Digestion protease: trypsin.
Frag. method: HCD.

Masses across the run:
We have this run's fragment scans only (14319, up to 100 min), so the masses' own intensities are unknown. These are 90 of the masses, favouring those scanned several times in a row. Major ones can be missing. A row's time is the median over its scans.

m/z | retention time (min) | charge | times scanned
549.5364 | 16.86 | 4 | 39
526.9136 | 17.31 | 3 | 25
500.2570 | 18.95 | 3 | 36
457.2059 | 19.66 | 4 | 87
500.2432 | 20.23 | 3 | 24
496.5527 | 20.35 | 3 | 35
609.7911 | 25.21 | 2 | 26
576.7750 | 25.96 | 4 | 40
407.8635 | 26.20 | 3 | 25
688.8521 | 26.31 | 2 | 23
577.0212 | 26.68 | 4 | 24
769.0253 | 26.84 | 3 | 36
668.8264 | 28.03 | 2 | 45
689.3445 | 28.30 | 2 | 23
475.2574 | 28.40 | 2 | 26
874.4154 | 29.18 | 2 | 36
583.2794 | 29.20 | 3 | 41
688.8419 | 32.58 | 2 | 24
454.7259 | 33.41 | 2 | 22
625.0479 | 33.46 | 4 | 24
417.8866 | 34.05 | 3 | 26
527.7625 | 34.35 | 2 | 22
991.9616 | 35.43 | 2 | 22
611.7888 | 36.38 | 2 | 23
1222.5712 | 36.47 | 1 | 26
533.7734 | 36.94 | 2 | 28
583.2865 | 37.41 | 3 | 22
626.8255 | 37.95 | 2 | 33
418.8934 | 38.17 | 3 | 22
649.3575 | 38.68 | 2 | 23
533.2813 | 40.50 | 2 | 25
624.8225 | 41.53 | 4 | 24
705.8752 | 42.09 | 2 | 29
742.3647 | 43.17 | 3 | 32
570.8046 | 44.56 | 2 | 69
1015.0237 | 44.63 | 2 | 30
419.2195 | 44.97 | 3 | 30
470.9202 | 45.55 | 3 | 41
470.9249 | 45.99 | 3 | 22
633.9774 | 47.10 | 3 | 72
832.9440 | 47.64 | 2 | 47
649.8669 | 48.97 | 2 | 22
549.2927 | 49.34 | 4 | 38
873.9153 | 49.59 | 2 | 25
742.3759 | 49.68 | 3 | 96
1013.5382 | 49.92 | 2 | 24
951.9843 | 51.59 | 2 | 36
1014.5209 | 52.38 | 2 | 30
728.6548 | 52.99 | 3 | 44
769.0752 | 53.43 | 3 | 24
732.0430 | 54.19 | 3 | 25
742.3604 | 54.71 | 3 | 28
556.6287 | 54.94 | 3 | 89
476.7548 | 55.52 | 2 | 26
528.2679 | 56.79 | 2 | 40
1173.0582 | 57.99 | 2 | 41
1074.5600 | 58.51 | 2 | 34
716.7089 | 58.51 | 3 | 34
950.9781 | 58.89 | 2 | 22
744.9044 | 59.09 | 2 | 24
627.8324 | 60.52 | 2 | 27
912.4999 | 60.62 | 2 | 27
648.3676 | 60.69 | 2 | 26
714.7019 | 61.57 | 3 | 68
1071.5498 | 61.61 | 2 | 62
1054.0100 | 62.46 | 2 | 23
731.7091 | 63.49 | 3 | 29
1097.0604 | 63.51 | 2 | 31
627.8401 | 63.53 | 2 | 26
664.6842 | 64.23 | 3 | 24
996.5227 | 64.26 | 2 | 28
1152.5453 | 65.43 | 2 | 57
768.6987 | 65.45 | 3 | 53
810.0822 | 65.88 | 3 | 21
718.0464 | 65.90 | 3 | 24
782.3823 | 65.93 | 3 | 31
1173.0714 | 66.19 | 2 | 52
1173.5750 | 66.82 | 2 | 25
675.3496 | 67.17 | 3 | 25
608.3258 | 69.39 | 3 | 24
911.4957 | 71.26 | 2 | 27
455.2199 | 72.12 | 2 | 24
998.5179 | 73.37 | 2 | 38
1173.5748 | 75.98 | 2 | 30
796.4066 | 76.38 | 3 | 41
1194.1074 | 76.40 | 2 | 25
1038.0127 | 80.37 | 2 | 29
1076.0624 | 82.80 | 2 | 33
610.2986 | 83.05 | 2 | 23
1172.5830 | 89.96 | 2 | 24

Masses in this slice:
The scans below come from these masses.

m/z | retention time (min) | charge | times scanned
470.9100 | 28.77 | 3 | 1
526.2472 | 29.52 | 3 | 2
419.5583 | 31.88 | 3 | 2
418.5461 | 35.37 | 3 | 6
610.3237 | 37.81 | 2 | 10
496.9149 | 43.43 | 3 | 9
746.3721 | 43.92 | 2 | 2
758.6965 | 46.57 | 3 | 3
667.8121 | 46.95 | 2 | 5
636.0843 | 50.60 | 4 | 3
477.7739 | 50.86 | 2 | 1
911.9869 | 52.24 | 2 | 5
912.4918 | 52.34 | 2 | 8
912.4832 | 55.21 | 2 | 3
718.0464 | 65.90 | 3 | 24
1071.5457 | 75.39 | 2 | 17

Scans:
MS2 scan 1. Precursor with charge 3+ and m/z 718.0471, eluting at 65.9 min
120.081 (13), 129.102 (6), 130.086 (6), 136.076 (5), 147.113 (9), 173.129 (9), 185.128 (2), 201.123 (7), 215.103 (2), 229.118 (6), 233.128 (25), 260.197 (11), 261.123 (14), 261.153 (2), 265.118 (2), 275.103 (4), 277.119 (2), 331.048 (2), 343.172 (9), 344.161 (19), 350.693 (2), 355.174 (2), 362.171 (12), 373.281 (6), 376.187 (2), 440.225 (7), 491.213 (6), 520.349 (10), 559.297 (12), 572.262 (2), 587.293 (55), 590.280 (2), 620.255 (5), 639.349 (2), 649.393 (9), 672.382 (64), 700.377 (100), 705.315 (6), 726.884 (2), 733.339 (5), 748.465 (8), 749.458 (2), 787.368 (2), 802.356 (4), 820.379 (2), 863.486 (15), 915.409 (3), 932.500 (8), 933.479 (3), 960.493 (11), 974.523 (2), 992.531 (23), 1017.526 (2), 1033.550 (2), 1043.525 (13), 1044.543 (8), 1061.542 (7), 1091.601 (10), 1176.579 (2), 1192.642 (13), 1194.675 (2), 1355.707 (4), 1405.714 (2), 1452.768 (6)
Leading candidate: RGEPFIPYTVEDVEFIIK, 0.99
Peak annotations: 700.377: b6; 672.382: a6; 587.293: b5; 233.128: internal PY-28; 992.531: y8; 344.161: internal PYT-18; 863.486: y7; 261.123: internal PY; 120.081: imm(F); 1043.525: b9-18; 1192.642: y10; 362.171: internal PYT; 559.297: a5; 960.493: b8; 260.197: y2; 1091.601: y9; 520.349: y4; 147.113: y1; 343.172: b3; 649.393: y5; 173.129: internal TV-28; 932.500: a8; 748.465: y6; 201.123: internal TV; 1061.542: b9; 440.225: b4; 373.281: y3; 130.086: y1-17; 129.102: y1-18; 229.118: internal VE; 1452.768: y12; 491.213: internal DVEF; 136.076: imm(Y); 1355.707: y11; 726.884: y12^2+; 1033.550: a9; 350.693: b6^2+; 215.103: internal DV; 974.523: y8-18; 277.119: internal EF; 590.280: internal PYTVE; 376.187: internal VEF; 265.118: internal YT

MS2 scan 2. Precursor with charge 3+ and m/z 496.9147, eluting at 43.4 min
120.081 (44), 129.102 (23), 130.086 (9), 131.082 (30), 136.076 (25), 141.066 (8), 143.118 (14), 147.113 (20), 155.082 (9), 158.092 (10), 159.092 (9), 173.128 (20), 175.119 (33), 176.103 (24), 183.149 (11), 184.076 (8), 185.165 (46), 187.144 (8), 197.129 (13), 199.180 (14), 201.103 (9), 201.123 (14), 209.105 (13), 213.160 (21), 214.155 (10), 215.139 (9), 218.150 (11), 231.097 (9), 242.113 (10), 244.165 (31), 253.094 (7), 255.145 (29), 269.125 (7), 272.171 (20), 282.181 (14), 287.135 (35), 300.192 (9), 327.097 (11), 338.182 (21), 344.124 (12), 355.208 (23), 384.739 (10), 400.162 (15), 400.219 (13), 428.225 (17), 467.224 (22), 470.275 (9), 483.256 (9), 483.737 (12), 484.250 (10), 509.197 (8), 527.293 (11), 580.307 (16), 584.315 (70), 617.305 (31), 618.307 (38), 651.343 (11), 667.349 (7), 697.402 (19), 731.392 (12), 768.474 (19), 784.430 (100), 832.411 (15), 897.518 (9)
Leading candidate: [+57.0215]-TQLTEEIFDHAK, 0.75
Peak annotations: 120.081: imm(F); 287.135: b2; 617.305: y5; 131.082: a1; 129.102: y1-18; 355.208: y3; 338.182: y3-17; 147.113: y1; 400.162: internal FDH; 201.123: y2-17; 400.219: b3; 218.150: y2; 483.256: b4-18; 130.086: y1-17; 269.125: b2-18

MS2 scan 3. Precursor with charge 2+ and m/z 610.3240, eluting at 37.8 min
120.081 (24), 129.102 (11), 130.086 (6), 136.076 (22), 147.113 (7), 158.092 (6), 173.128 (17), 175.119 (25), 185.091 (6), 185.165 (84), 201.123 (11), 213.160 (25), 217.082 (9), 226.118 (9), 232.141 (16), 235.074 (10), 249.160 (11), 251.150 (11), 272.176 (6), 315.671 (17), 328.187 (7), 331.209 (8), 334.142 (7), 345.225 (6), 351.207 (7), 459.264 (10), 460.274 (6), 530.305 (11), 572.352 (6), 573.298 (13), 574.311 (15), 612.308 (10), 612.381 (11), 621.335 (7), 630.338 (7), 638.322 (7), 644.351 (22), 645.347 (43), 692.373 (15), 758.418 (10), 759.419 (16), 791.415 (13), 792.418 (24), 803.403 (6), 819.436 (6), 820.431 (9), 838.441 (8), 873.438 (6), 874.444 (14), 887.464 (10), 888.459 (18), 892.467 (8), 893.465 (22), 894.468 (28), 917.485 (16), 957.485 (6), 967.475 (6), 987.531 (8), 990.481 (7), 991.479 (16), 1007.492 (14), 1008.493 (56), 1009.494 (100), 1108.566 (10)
Leading candidate: LVDTFANQVGR, 0.98
Peak annotations: 185.165: a2; 213.160: b2; 175.119: y1; 120.081: imm(F); 644.351: y6; 232.141: y2; 1007.492: y9; 791.415: y7; 459.264: y4; 331.209: y3; 892.467: y8; 328.187: b3; 158.092: y1-17

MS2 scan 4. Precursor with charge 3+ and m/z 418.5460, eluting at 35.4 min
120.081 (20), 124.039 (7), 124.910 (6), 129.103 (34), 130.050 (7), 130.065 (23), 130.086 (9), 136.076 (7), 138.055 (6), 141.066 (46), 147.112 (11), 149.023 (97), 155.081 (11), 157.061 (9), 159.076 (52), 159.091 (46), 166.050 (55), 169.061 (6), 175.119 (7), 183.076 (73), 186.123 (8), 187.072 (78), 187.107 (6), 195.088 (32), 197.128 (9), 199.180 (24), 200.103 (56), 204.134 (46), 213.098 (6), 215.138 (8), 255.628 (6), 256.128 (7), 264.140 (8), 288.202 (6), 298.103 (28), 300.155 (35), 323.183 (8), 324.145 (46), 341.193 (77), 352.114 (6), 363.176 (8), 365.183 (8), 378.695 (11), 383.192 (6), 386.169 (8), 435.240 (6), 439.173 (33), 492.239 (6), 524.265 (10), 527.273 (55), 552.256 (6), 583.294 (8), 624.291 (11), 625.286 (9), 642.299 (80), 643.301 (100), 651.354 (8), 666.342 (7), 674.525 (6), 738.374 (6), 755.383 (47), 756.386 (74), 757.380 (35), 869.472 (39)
Leading candidate: AQGELLDWHGK, 0.99
Peak annotations: 642.299: y5; 341.193: y3; 183.076: b2-17; 200.103: b2; 527.273: y4; 755.383: y6; 159.091: imm(W); 204.134: y2; 300.155: internal GEL; 129.103: y1-18; 439.173: internal DWH; 624.291: y5-18; 147.112: y1; 130.086: y1-17; 323.183: y3-18; 264.140: y4^2+; 386.169: b4; 186.123: y2-18; 552.256: internal LDWH; 255.628: y4-17^2+; 187.107: y2-17

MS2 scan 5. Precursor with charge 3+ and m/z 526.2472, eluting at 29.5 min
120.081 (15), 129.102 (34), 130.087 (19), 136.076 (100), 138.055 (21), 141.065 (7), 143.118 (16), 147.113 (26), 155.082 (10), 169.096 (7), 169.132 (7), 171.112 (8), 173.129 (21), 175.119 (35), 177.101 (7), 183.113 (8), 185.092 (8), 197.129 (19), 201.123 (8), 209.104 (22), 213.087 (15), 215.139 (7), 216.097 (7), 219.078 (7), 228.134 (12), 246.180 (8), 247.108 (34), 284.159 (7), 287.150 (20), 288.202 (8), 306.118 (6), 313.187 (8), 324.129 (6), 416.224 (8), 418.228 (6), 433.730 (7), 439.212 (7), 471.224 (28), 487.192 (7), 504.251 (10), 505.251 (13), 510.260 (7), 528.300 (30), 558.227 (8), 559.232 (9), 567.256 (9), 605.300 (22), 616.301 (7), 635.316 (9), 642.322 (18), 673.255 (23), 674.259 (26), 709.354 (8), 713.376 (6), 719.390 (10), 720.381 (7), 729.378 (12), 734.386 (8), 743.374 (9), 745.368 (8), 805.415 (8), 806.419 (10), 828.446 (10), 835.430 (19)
Leading candidate: HADYADVSLTQNSR, 0.99
Peak annotations: 136.076: imm(Y); 175.119: y1; 673.255: b6; 209.104: b2; 605.300: y5; 504.251: y4; 805.415: y7; 558.227: b5; 510.260: y9^2+; 487.192: b4; 324.129: b3; 306.118: b3-18

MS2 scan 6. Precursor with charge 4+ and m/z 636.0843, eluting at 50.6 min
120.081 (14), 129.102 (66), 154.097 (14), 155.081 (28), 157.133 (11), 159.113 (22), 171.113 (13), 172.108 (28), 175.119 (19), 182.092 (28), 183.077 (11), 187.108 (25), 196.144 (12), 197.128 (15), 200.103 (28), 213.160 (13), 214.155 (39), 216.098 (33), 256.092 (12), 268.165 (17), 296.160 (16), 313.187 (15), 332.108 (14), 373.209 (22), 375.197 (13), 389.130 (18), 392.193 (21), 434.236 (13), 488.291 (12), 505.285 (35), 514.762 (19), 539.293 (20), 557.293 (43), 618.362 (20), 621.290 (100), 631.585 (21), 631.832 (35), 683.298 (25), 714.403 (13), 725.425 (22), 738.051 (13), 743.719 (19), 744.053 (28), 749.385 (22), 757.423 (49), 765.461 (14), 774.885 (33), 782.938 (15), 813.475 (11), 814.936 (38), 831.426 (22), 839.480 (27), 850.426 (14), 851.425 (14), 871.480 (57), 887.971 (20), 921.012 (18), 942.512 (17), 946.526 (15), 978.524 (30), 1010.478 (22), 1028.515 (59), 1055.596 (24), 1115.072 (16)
Leading candidate: QAIGSEDVIDVRPADLLKPEM[+15.9949]TK, 0.90
Peak annotations: 621.290: y5; 129.102: y1-18; 871.480: y15^2+; 757.423: y13^2+; 557.293: y5-64; 814.936: y14^2+; 631.832: precursor-17^4+; 505.285: y13^3+; 774.885: b15-18^2+; 978.524: y17^2+; 200.103: b2; 744.053: y20^3+ 13C; 182.092: b2-18; 172.108: a2; 839.480: y15-64^2+; 683.298: b7-18; 1010.478: b10-18; 725.425: y13-64^2+; 749.385: y6; 831.426: b16-18^2+; 631.585: precursor-18^4+; 887.971: b17-18^2+; 743.719: y20^3+; 921.012: y16^2+; 389.130: internal GSED; 1115.072: y20^2+; 296.160: b3-17; 782.938: y14-64^2+; 946.526: y17-64^2+; 313.187: b3; 332.108: internal SED; 375.197: y6^2+; 213.160: internal VI; 171.113: internal IG; 183.077: b2-17

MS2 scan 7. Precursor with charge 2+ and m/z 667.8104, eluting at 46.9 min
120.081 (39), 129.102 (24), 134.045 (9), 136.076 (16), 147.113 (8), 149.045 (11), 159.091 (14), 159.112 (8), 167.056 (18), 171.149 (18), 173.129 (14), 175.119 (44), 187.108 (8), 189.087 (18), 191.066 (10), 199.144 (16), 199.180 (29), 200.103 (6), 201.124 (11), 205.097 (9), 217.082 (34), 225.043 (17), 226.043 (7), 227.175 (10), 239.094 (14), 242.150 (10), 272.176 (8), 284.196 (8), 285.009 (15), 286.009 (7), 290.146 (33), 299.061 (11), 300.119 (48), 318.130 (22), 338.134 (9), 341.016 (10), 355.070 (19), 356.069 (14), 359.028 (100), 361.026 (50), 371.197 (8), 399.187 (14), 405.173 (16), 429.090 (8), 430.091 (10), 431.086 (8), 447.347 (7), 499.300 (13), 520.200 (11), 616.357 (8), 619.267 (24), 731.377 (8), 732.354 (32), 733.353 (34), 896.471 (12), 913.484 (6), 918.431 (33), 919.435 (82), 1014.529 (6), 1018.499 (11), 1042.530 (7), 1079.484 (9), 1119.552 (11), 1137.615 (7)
Leading candidate: SETVWIVDDDR, 0.99
Peak annotations: 300.119: b3-18; 175.119: y1; 217.082: b2; 918.431: y7; 290.146: y2; 732.354: y6; 619.267: y5; 318.130: b3; 189.087: a2; 405.173: y3; 159.091: imm(W); 399.187: b4-18; 520.200: y4

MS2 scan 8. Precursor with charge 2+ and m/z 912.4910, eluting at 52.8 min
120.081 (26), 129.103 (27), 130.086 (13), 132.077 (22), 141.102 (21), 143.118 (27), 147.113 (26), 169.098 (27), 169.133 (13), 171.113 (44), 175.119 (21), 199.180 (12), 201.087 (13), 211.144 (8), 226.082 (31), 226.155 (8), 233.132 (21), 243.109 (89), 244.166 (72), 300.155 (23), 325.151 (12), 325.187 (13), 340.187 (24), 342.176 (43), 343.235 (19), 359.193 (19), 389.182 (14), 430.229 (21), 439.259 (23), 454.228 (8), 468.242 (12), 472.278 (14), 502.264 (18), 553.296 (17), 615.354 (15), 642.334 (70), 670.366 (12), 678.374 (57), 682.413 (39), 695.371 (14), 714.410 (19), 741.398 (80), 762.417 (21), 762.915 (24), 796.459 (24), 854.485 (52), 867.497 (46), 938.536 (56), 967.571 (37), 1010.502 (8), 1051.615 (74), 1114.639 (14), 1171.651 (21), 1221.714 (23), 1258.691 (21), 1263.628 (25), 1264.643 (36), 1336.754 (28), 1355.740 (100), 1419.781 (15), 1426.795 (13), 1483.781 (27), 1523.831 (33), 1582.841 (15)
Leading candidate: VAEPAPSGFLIVGANGPAR at M+1, 0.99
Peak annotations: 1355.740: y14; 243.109: internal GAN; 741.398: y8; 642.334: y7; 678.374: y14^2+; 854.485: y9; 171.113: b2; 342.176: internal VGAN; 967.571: y10; 1523.831: y16; 143.118: a2; 120.081: imm(F); 762.915: y16^2+ 13C; 300.155: b3; 762.417: y16^2+; 1258.691: y13; 1171.651: y12; 175.119: y1; 502.264: internal PSGFL; 615.354: internal PSGFLI; 389.182: internal PSGF; 1114.639: y11; 1426.795: y15; 468.242: b5

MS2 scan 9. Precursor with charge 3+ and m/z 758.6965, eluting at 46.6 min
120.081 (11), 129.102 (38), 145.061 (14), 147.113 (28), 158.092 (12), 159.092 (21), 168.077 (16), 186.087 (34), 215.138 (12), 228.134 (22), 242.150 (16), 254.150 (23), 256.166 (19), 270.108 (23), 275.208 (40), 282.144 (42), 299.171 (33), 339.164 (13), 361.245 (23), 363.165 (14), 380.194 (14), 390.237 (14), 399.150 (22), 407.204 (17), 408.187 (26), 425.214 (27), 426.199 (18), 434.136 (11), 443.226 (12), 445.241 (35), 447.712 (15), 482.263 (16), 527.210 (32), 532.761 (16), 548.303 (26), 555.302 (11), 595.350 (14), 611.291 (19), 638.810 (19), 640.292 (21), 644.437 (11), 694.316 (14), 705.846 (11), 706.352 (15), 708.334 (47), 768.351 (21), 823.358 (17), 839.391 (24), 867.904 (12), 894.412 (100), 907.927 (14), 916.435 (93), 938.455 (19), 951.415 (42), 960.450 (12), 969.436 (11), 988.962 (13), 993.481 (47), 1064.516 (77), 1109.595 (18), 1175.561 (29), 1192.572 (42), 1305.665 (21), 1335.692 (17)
Leading candidate: QGLGSPGDEQLQAVWC[+57.0215]SADKK, 0.99
Peak annotations: 894.412: y7; 916.435: y16^2+; 1064.516: y9; 993.481: y8; 708.334: y6; 951.415: b10-18; 1192.572: y10; 282.144: b3-17; 275.208: y2; 129.102: y1-18; 186.087: b2; 299.171: b3; 527.210: internal PGDEQ; 1175.561: y10-17; 147.113: y1; 425.214: b5-18; 548.303: y5; 839.391: y14^2+; 270.108: internal PGD; 399.150: internal PGDE; 228.134: internal GLG; 1305.665: y11; 640.292: internal PGDEQL; 159.092: imm(W); 426.199: b5-17; 823.358: b9-18; 242.150: internal QL; 532.761: y9^2+; 168.077: b2-18; 447.712: y7^2+; 694.316: b8-18; 145.061: internal GS; 390.237: y3; 907.927: y16-17^2+; 339.164: b4-17; 443.226: b5; 158.092: a2; 867.904: y15^2+; 969.436: b10; 434.136: internal C[+57.0215]SAD

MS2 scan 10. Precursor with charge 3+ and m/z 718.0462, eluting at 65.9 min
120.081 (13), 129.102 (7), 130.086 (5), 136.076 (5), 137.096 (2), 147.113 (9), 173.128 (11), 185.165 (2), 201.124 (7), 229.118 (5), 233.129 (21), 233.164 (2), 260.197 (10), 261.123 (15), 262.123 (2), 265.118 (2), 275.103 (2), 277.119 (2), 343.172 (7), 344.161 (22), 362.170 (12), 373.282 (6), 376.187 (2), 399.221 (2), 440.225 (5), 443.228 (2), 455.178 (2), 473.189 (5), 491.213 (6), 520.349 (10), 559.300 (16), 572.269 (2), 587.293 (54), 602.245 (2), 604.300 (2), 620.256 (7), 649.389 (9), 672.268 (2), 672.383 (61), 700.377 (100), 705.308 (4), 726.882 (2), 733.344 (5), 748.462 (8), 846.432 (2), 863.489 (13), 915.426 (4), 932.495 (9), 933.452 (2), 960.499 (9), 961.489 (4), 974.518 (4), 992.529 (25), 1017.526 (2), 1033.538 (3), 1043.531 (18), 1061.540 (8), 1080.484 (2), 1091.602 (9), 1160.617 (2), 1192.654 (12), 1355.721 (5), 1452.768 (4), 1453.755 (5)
Same precursor as scan 1 and at about the same time. Shared peaks include that scan's y6, y7, y8, y9, y10, y11, y12 and y12^2+.
Leading candidate: RGEPFIPYTVEDVEFIIK, 0.99
Peak annotations: 700.377: b6; 672.383: a6; 587.293: b5; 992.529: y8; 344.161: internal PYT-18; 233.129: internal PY-28; 1043.531: b9-18; 559.300: a5; 261.123: internal PY; 863.489: y7; 120.081: imm(F); 1192.654: y10; 362.170: internal PYT; 173.128: internal TV-28; 520.349: y4; 260.197: y2; 960.499: b8; 147.113: y1; 932.495: a8; 1091.602: y9; 649.389: y5; 1061.540: b9; 748.462: y6; 343.172: b3; 201.124: internal TV; 129.102: y1-18; 491.213: internal DVEF; 373.282: y3; 1355.721: y11; 136.076: imm(Y); 440.225: b4; 229.118: internal VE; 130.086: y1-17; 473.189: internal EDVE; 961.489: y16-17^2+; 1452.768: y12; 705.308: internal PYTVED; 974.518: y8-18; 376.187: internal VEF; 726.882: y12^2+; 277.119: internal EF; 1160.617: b10; 399.221: b7^2+; 265.118: internal YT

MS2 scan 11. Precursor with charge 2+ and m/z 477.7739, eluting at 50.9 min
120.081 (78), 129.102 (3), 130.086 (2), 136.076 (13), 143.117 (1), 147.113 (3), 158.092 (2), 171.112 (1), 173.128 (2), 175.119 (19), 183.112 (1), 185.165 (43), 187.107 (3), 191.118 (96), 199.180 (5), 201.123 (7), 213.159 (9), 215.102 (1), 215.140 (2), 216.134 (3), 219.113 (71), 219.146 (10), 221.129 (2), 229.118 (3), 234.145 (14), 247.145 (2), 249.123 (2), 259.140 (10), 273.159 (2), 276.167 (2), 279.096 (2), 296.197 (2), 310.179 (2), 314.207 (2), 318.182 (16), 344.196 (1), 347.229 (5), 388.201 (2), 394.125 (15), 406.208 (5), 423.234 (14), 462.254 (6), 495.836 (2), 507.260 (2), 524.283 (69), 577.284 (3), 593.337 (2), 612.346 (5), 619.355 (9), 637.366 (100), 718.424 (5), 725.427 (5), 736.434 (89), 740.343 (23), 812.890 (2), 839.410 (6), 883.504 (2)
Leading candidate: AFVVFLMK, 0.85
Peak annotations: 637.366: y5; 191.118: a2; 736.434: y6; 120.081: imm(F); 219.113: b2; 318.182: b3; 147.113: y1; 129.102: y1-18; 130.086: y1-17; 247.145: internal FV; 883.504: y7

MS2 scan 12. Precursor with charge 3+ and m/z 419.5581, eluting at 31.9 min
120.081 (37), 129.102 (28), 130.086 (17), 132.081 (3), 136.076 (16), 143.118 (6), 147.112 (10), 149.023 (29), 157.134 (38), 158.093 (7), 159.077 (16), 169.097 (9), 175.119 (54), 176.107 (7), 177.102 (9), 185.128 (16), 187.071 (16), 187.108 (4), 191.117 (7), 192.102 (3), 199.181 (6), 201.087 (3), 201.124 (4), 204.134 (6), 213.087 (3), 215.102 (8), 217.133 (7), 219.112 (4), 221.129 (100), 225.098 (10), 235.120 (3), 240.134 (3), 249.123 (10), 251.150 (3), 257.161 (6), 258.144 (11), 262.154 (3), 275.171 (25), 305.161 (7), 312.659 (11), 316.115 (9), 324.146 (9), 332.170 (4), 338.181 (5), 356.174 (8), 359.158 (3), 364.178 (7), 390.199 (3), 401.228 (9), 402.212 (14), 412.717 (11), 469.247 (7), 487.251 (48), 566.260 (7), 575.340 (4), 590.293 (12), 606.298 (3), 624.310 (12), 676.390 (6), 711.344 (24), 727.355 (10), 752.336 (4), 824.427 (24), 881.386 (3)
Leading candidate: TFAIISHPDAGK, 0.99
Peak annotations: 221.129: a2; 487.251: y5; 157.134: internal AI-28; 120.081: imm(F); 129.102: y1-18; 275.171: y3; 711.344: y7; 824.427: y8; 130.086: y1-17; 187.071: internal DA; 185.128: internal AI; 159.077: internal DA-28; 624.310: y6; 412.717: y8^2+; 258.144: y3-17; 312.659: y6^2+; 225.098: internal SH; 249.123: b2; 147.112: y1; 356.174: y7^2+; 191.117: internal FA-28; 257.161: y3-18; 204.134: y2; 338.181: internal ISH; 187.108: y2-17; 219.112: internal FA; 201.124: internal IS; 606.298: y6-18; 390.199: y4; 213.087: internal PD; 235.120: internal HP

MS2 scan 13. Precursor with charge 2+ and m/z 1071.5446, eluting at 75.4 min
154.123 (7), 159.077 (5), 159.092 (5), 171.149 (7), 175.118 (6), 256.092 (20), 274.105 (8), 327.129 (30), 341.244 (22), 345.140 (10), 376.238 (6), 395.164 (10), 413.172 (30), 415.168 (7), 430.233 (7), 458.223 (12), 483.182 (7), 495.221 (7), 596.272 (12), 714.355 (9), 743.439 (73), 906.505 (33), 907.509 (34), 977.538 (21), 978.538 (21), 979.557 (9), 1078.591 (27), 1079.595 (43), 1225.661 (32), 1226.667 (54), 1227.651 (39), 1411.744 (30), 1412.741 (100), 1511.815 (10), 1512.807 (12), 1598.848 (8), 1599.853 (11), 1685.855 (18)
Leading candidate: DASALSSVWFTAYPASIVTR, 0.99
Peak annotations: 743.439: y7; 907.509: y8 13C; 906.505: y8; 1225.661: y11; 1411.744: y12; 327.129: b4-18; 1078.591: y10; 978.538: y9 13C; 977.538: y9; 256.092: b3-18; 458.223: b5; 345.140: b4; 274.105: b3; 430.233: a5; 175.118: y1; 159.092: imm(W); 159.077: a2

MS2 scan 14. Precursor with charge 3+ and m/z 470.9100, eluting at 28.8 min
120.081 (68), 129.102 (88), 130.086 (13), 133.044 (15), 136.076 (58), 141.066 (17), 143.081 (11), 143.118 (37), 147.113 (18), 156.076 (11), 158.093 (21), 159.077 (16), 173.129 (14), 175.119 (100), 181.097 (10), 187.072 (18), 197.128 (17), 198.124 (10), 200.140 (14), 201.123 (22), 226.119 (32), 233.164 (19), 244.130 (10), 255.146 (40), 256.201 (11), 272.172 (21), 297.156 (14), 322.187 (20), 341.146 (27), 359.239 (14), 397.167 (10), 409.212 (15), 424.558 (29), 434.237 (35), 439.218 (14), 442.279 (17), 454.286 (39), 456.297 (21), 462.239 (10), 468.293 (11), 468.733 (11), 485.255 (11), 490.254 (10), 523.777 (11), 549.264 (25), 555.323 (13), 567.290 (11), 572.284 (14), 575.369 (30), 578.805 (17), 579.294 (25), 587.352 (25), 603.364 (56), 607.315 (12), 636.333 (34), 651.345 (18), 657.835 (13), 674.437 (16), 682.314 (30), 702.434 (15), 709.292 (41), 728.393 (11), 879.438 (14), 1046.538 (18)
Leading candidate: RVVTFVC[+57.0215]DTGTR, 0.99
Peak annotations: 175.119: y1; 120.081: b2-17^2+; 603.364: b5; 709.292: y6; 434.237: y4; 575.369: a5; 549.264: y5; 456.297: b4; 158.093: y1-17; 674.437: a6; 702.434: b6; 133.044: imm(C(cam))

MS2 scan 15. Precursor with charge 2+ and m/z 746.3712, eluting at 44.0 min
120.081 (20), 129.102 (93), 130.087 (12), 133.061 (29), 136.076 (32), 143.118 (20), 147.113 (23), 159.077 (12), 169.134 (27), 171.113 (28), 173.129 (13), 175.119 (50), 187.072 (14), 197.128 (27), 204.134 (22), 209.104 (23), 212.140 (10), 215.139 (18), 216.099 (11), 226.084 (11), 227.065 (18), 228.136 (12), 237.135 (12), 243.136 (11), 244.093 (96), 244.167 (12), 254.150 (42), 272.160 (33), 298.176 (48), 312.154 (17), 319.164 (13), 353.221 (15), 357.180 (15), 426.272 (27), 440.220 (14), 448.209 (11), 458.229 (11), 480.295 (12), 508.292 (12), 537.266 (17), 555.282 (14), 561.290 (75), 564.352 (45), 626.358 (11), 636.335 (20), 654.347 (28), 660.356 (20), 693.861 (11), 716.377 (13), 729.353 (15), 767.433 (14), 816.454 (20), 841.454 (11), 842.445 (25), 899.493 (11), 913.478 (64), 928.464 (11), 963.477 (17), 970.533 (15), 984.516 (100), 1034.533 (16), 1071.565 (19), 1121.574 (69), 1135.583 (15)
Leading candidate: DQLTAM[+15.9949]GVVLEDGK, 0.85 or DQITAM[+15.9949]GVVLEDGK, 0.15
Mass alone cannot separate the I and L versions.
Peak annotations, assuming the first: 244.093: b2; 129.102: y1-18; 561.290: y5; 147.113: y1; 204.134: y2; 660.356: y6; 816.454: y8; 227.065: b2-17; 963.477: y9; 1034.533: y10; 1135.583: y11; 970.533: y10-64; 357.180: b3; 440.220: b4-18; 319.164: y3; 130.087: y1-17; 448.209: y4; 458.229: b4; 216.099: a2; 899.493: y9-64; 226.084: b2-18

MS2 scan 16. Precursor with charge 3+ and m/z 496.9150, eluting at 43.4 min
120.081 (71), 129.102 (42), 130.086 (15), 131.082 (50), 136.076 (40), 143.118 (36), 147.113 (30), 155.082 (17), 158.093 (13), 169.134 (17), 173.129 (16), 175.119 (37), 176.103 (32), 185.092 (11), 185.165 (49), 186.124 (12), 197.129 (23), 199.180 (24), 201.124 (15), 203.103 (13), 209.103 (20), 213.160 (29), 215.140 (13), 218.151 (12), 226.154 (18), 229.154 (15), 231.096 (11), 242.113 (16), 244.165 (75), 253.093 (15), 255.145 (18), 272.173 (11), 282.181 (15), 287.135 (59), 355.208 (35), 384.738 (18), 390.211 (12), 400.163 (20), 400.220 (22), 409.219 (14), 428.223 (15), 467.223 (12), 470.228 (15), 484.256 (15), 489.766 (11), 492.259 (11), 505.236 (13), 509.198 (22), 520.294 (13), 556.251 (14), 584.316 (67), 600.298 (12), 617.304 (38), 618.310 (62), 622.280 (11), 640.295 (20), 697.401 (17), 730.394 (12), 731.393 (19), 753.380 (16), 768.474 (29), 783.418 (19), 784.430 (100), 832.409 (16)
Leading candidate: [+57.0215]-TQLTEEIFDHAK, 0.70
Peak annotations: 120.081: imm(F); 287.135: b2; 131.082: a1; 129.102: y1-18; 617.304: y5; 355.208: y3; 147.113: y1; 400.220: b3; 400.163: internal FDH; 201.124: y2-17; 130.086: y1-17; 470.228: y4; 730.394: y6; 218.151: y2

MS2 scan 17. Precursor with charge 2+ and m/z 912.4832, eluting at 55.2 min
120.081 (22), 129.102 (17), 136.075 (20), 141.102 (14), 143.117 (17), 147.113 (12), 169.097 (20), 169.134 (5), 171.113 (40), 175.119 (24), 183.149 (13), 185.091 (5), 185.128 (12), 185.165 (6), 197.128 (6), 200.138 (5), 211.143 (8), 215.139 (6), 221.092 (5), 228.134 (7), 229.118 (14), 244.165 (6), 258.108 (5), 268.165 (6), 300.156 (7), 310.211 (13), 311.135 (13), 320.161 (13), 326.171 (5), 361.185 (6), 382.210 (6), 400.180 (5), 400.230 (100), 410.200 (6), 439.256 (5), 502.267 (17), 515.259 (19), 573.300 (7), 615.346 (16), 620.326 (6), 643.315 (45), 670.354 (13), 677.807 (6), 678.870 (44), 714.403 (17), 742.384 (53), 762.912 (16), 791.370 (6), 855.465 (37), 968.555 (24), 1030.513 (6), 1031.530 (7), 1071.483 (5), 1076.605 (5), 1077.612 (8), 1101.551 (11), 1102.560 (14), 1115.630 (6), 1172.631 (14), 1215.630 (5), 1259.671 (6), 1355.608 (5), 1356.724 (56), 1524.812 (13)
Leading candidate: VAEPAPSGFLIVGAN[+0.9840]GPAR, 0.99
Peak annotations: 400.230: y4; 1356.724: y14; 742.384: y8; 643.315: y7; 678.870: y14^2+; 171.113: b2; 855.465: y9; 968.555: y10; 175.119: y1; 120.081: imm(F); 169.097: internal PA; 515.259: y5; 143.117: a2; 502.267: internal PSGFL; 762.912: y16^2+; 615.346: internal PSGFLI; 141.102: internal PA-28; 1172.631: y12; 1524.812: y16; 670.354: y14-17^2+; 300.156: b3; 228.134: internal VGA; 1259.671: y13; 1115.630: y11; 410.200: internal PAPSG; 185.091: internal PS

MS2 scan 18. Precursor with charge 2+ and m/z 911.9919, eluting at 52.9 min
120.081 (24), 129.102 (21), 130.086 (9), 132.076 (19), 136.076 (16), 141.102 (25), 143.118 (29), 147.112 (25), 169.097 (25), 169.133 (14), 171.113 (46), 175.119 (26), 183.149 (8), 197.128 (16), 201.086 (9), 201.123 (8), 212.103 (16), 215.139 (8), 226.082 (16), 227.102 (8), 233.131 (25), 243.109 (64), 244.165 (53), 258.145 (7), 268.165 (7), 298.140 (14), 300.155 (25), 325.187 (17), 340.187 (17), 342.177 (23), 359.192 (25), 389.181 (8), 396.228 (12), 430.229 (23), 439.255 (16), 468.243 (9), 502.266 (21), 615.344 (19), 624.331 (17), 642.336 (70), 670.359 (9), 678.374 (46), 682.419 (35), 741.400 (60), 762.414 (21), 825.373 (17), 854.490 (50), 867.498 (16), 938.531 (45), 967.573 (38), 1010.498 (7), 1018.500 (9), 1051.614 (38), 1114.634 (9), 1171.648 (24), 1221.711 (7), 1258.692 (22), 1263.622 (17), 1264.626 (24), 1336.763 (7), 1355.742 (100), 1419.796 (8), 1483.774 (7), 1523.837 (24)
Relative to scan 17, the neutral mass is about 0.98 Da lighter. The peaks in common include scan 17's b2, b3 and y1. Moved by the same mass: that scan's y7 to 642.336, y8 to 741.400, y9 to 854.490, y10 to 967.573, y11 to 1114.634.
Leading candidate: VAEPAPSGFLIVGANGPAR, 0.99
Peak annotations: 1355.742: y14; 642.336: y7; 243.109: internal GAN; 741.400: y8; 854.490: y9; 678.374: y14^2+; 171.113: b2; 967.573: y10; 143.118: a2; 175.119: y1; 300.155: b3; 169.097: internal PA; 141.102: internal PA-28; 120.081: imm(F); 1523.837: y16; 1171.648: y12; 342.177: internal VGAN; 1258.692: y13; 762.414: y16^2+; 502.266: internal PSGFL; 298.140: internal AEP; 1114.634: y11; 201.086: internal AE; 468.243: b5; 389.181: internal PSGF; 227.102: internal EP

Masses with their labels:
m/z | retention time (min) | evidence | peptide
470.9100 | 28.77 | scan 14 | RVVTFVC[+57.0215]DTGTR
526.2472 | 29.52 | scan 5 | HADYADVSLTQNSR
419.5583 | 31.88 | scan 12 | TFAIISHPDAGK
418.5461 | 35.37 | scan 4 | AQGELLDWHGK
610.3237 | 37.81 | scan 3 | LVDTFANQVGR
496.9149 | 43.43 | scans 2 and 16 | [+57.0215]-TQLTEEIFDHAK (uncertain)
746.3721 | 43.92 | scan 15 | DQLTAM[+15.9949]GVVLEDGK
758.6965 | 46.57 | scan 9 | QGLGSPGDEQLQAVWC[+57.0215]SADKK
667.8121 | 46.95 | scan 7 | SETVWIVDDDR
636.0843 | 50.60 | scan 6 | QAIGSEDVIDVRPADLLKPEM[+15.9949]TK
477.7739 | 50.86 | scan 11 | AFVVFLMK
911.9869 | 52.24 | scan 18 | VAEPAPSGFLIVGANGPAR
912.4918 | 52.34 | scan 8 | VAEPAPSGFLIVGANGPAR at M+1
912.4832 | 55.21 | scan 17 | VAEPAPSGFLIVGAN[+0.9840]GPAR
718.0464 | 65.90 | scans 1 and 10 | RGEPFIPYTVEDVEFIIK
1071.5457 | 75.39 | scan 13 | DASALSSVWFTAYPASIVTR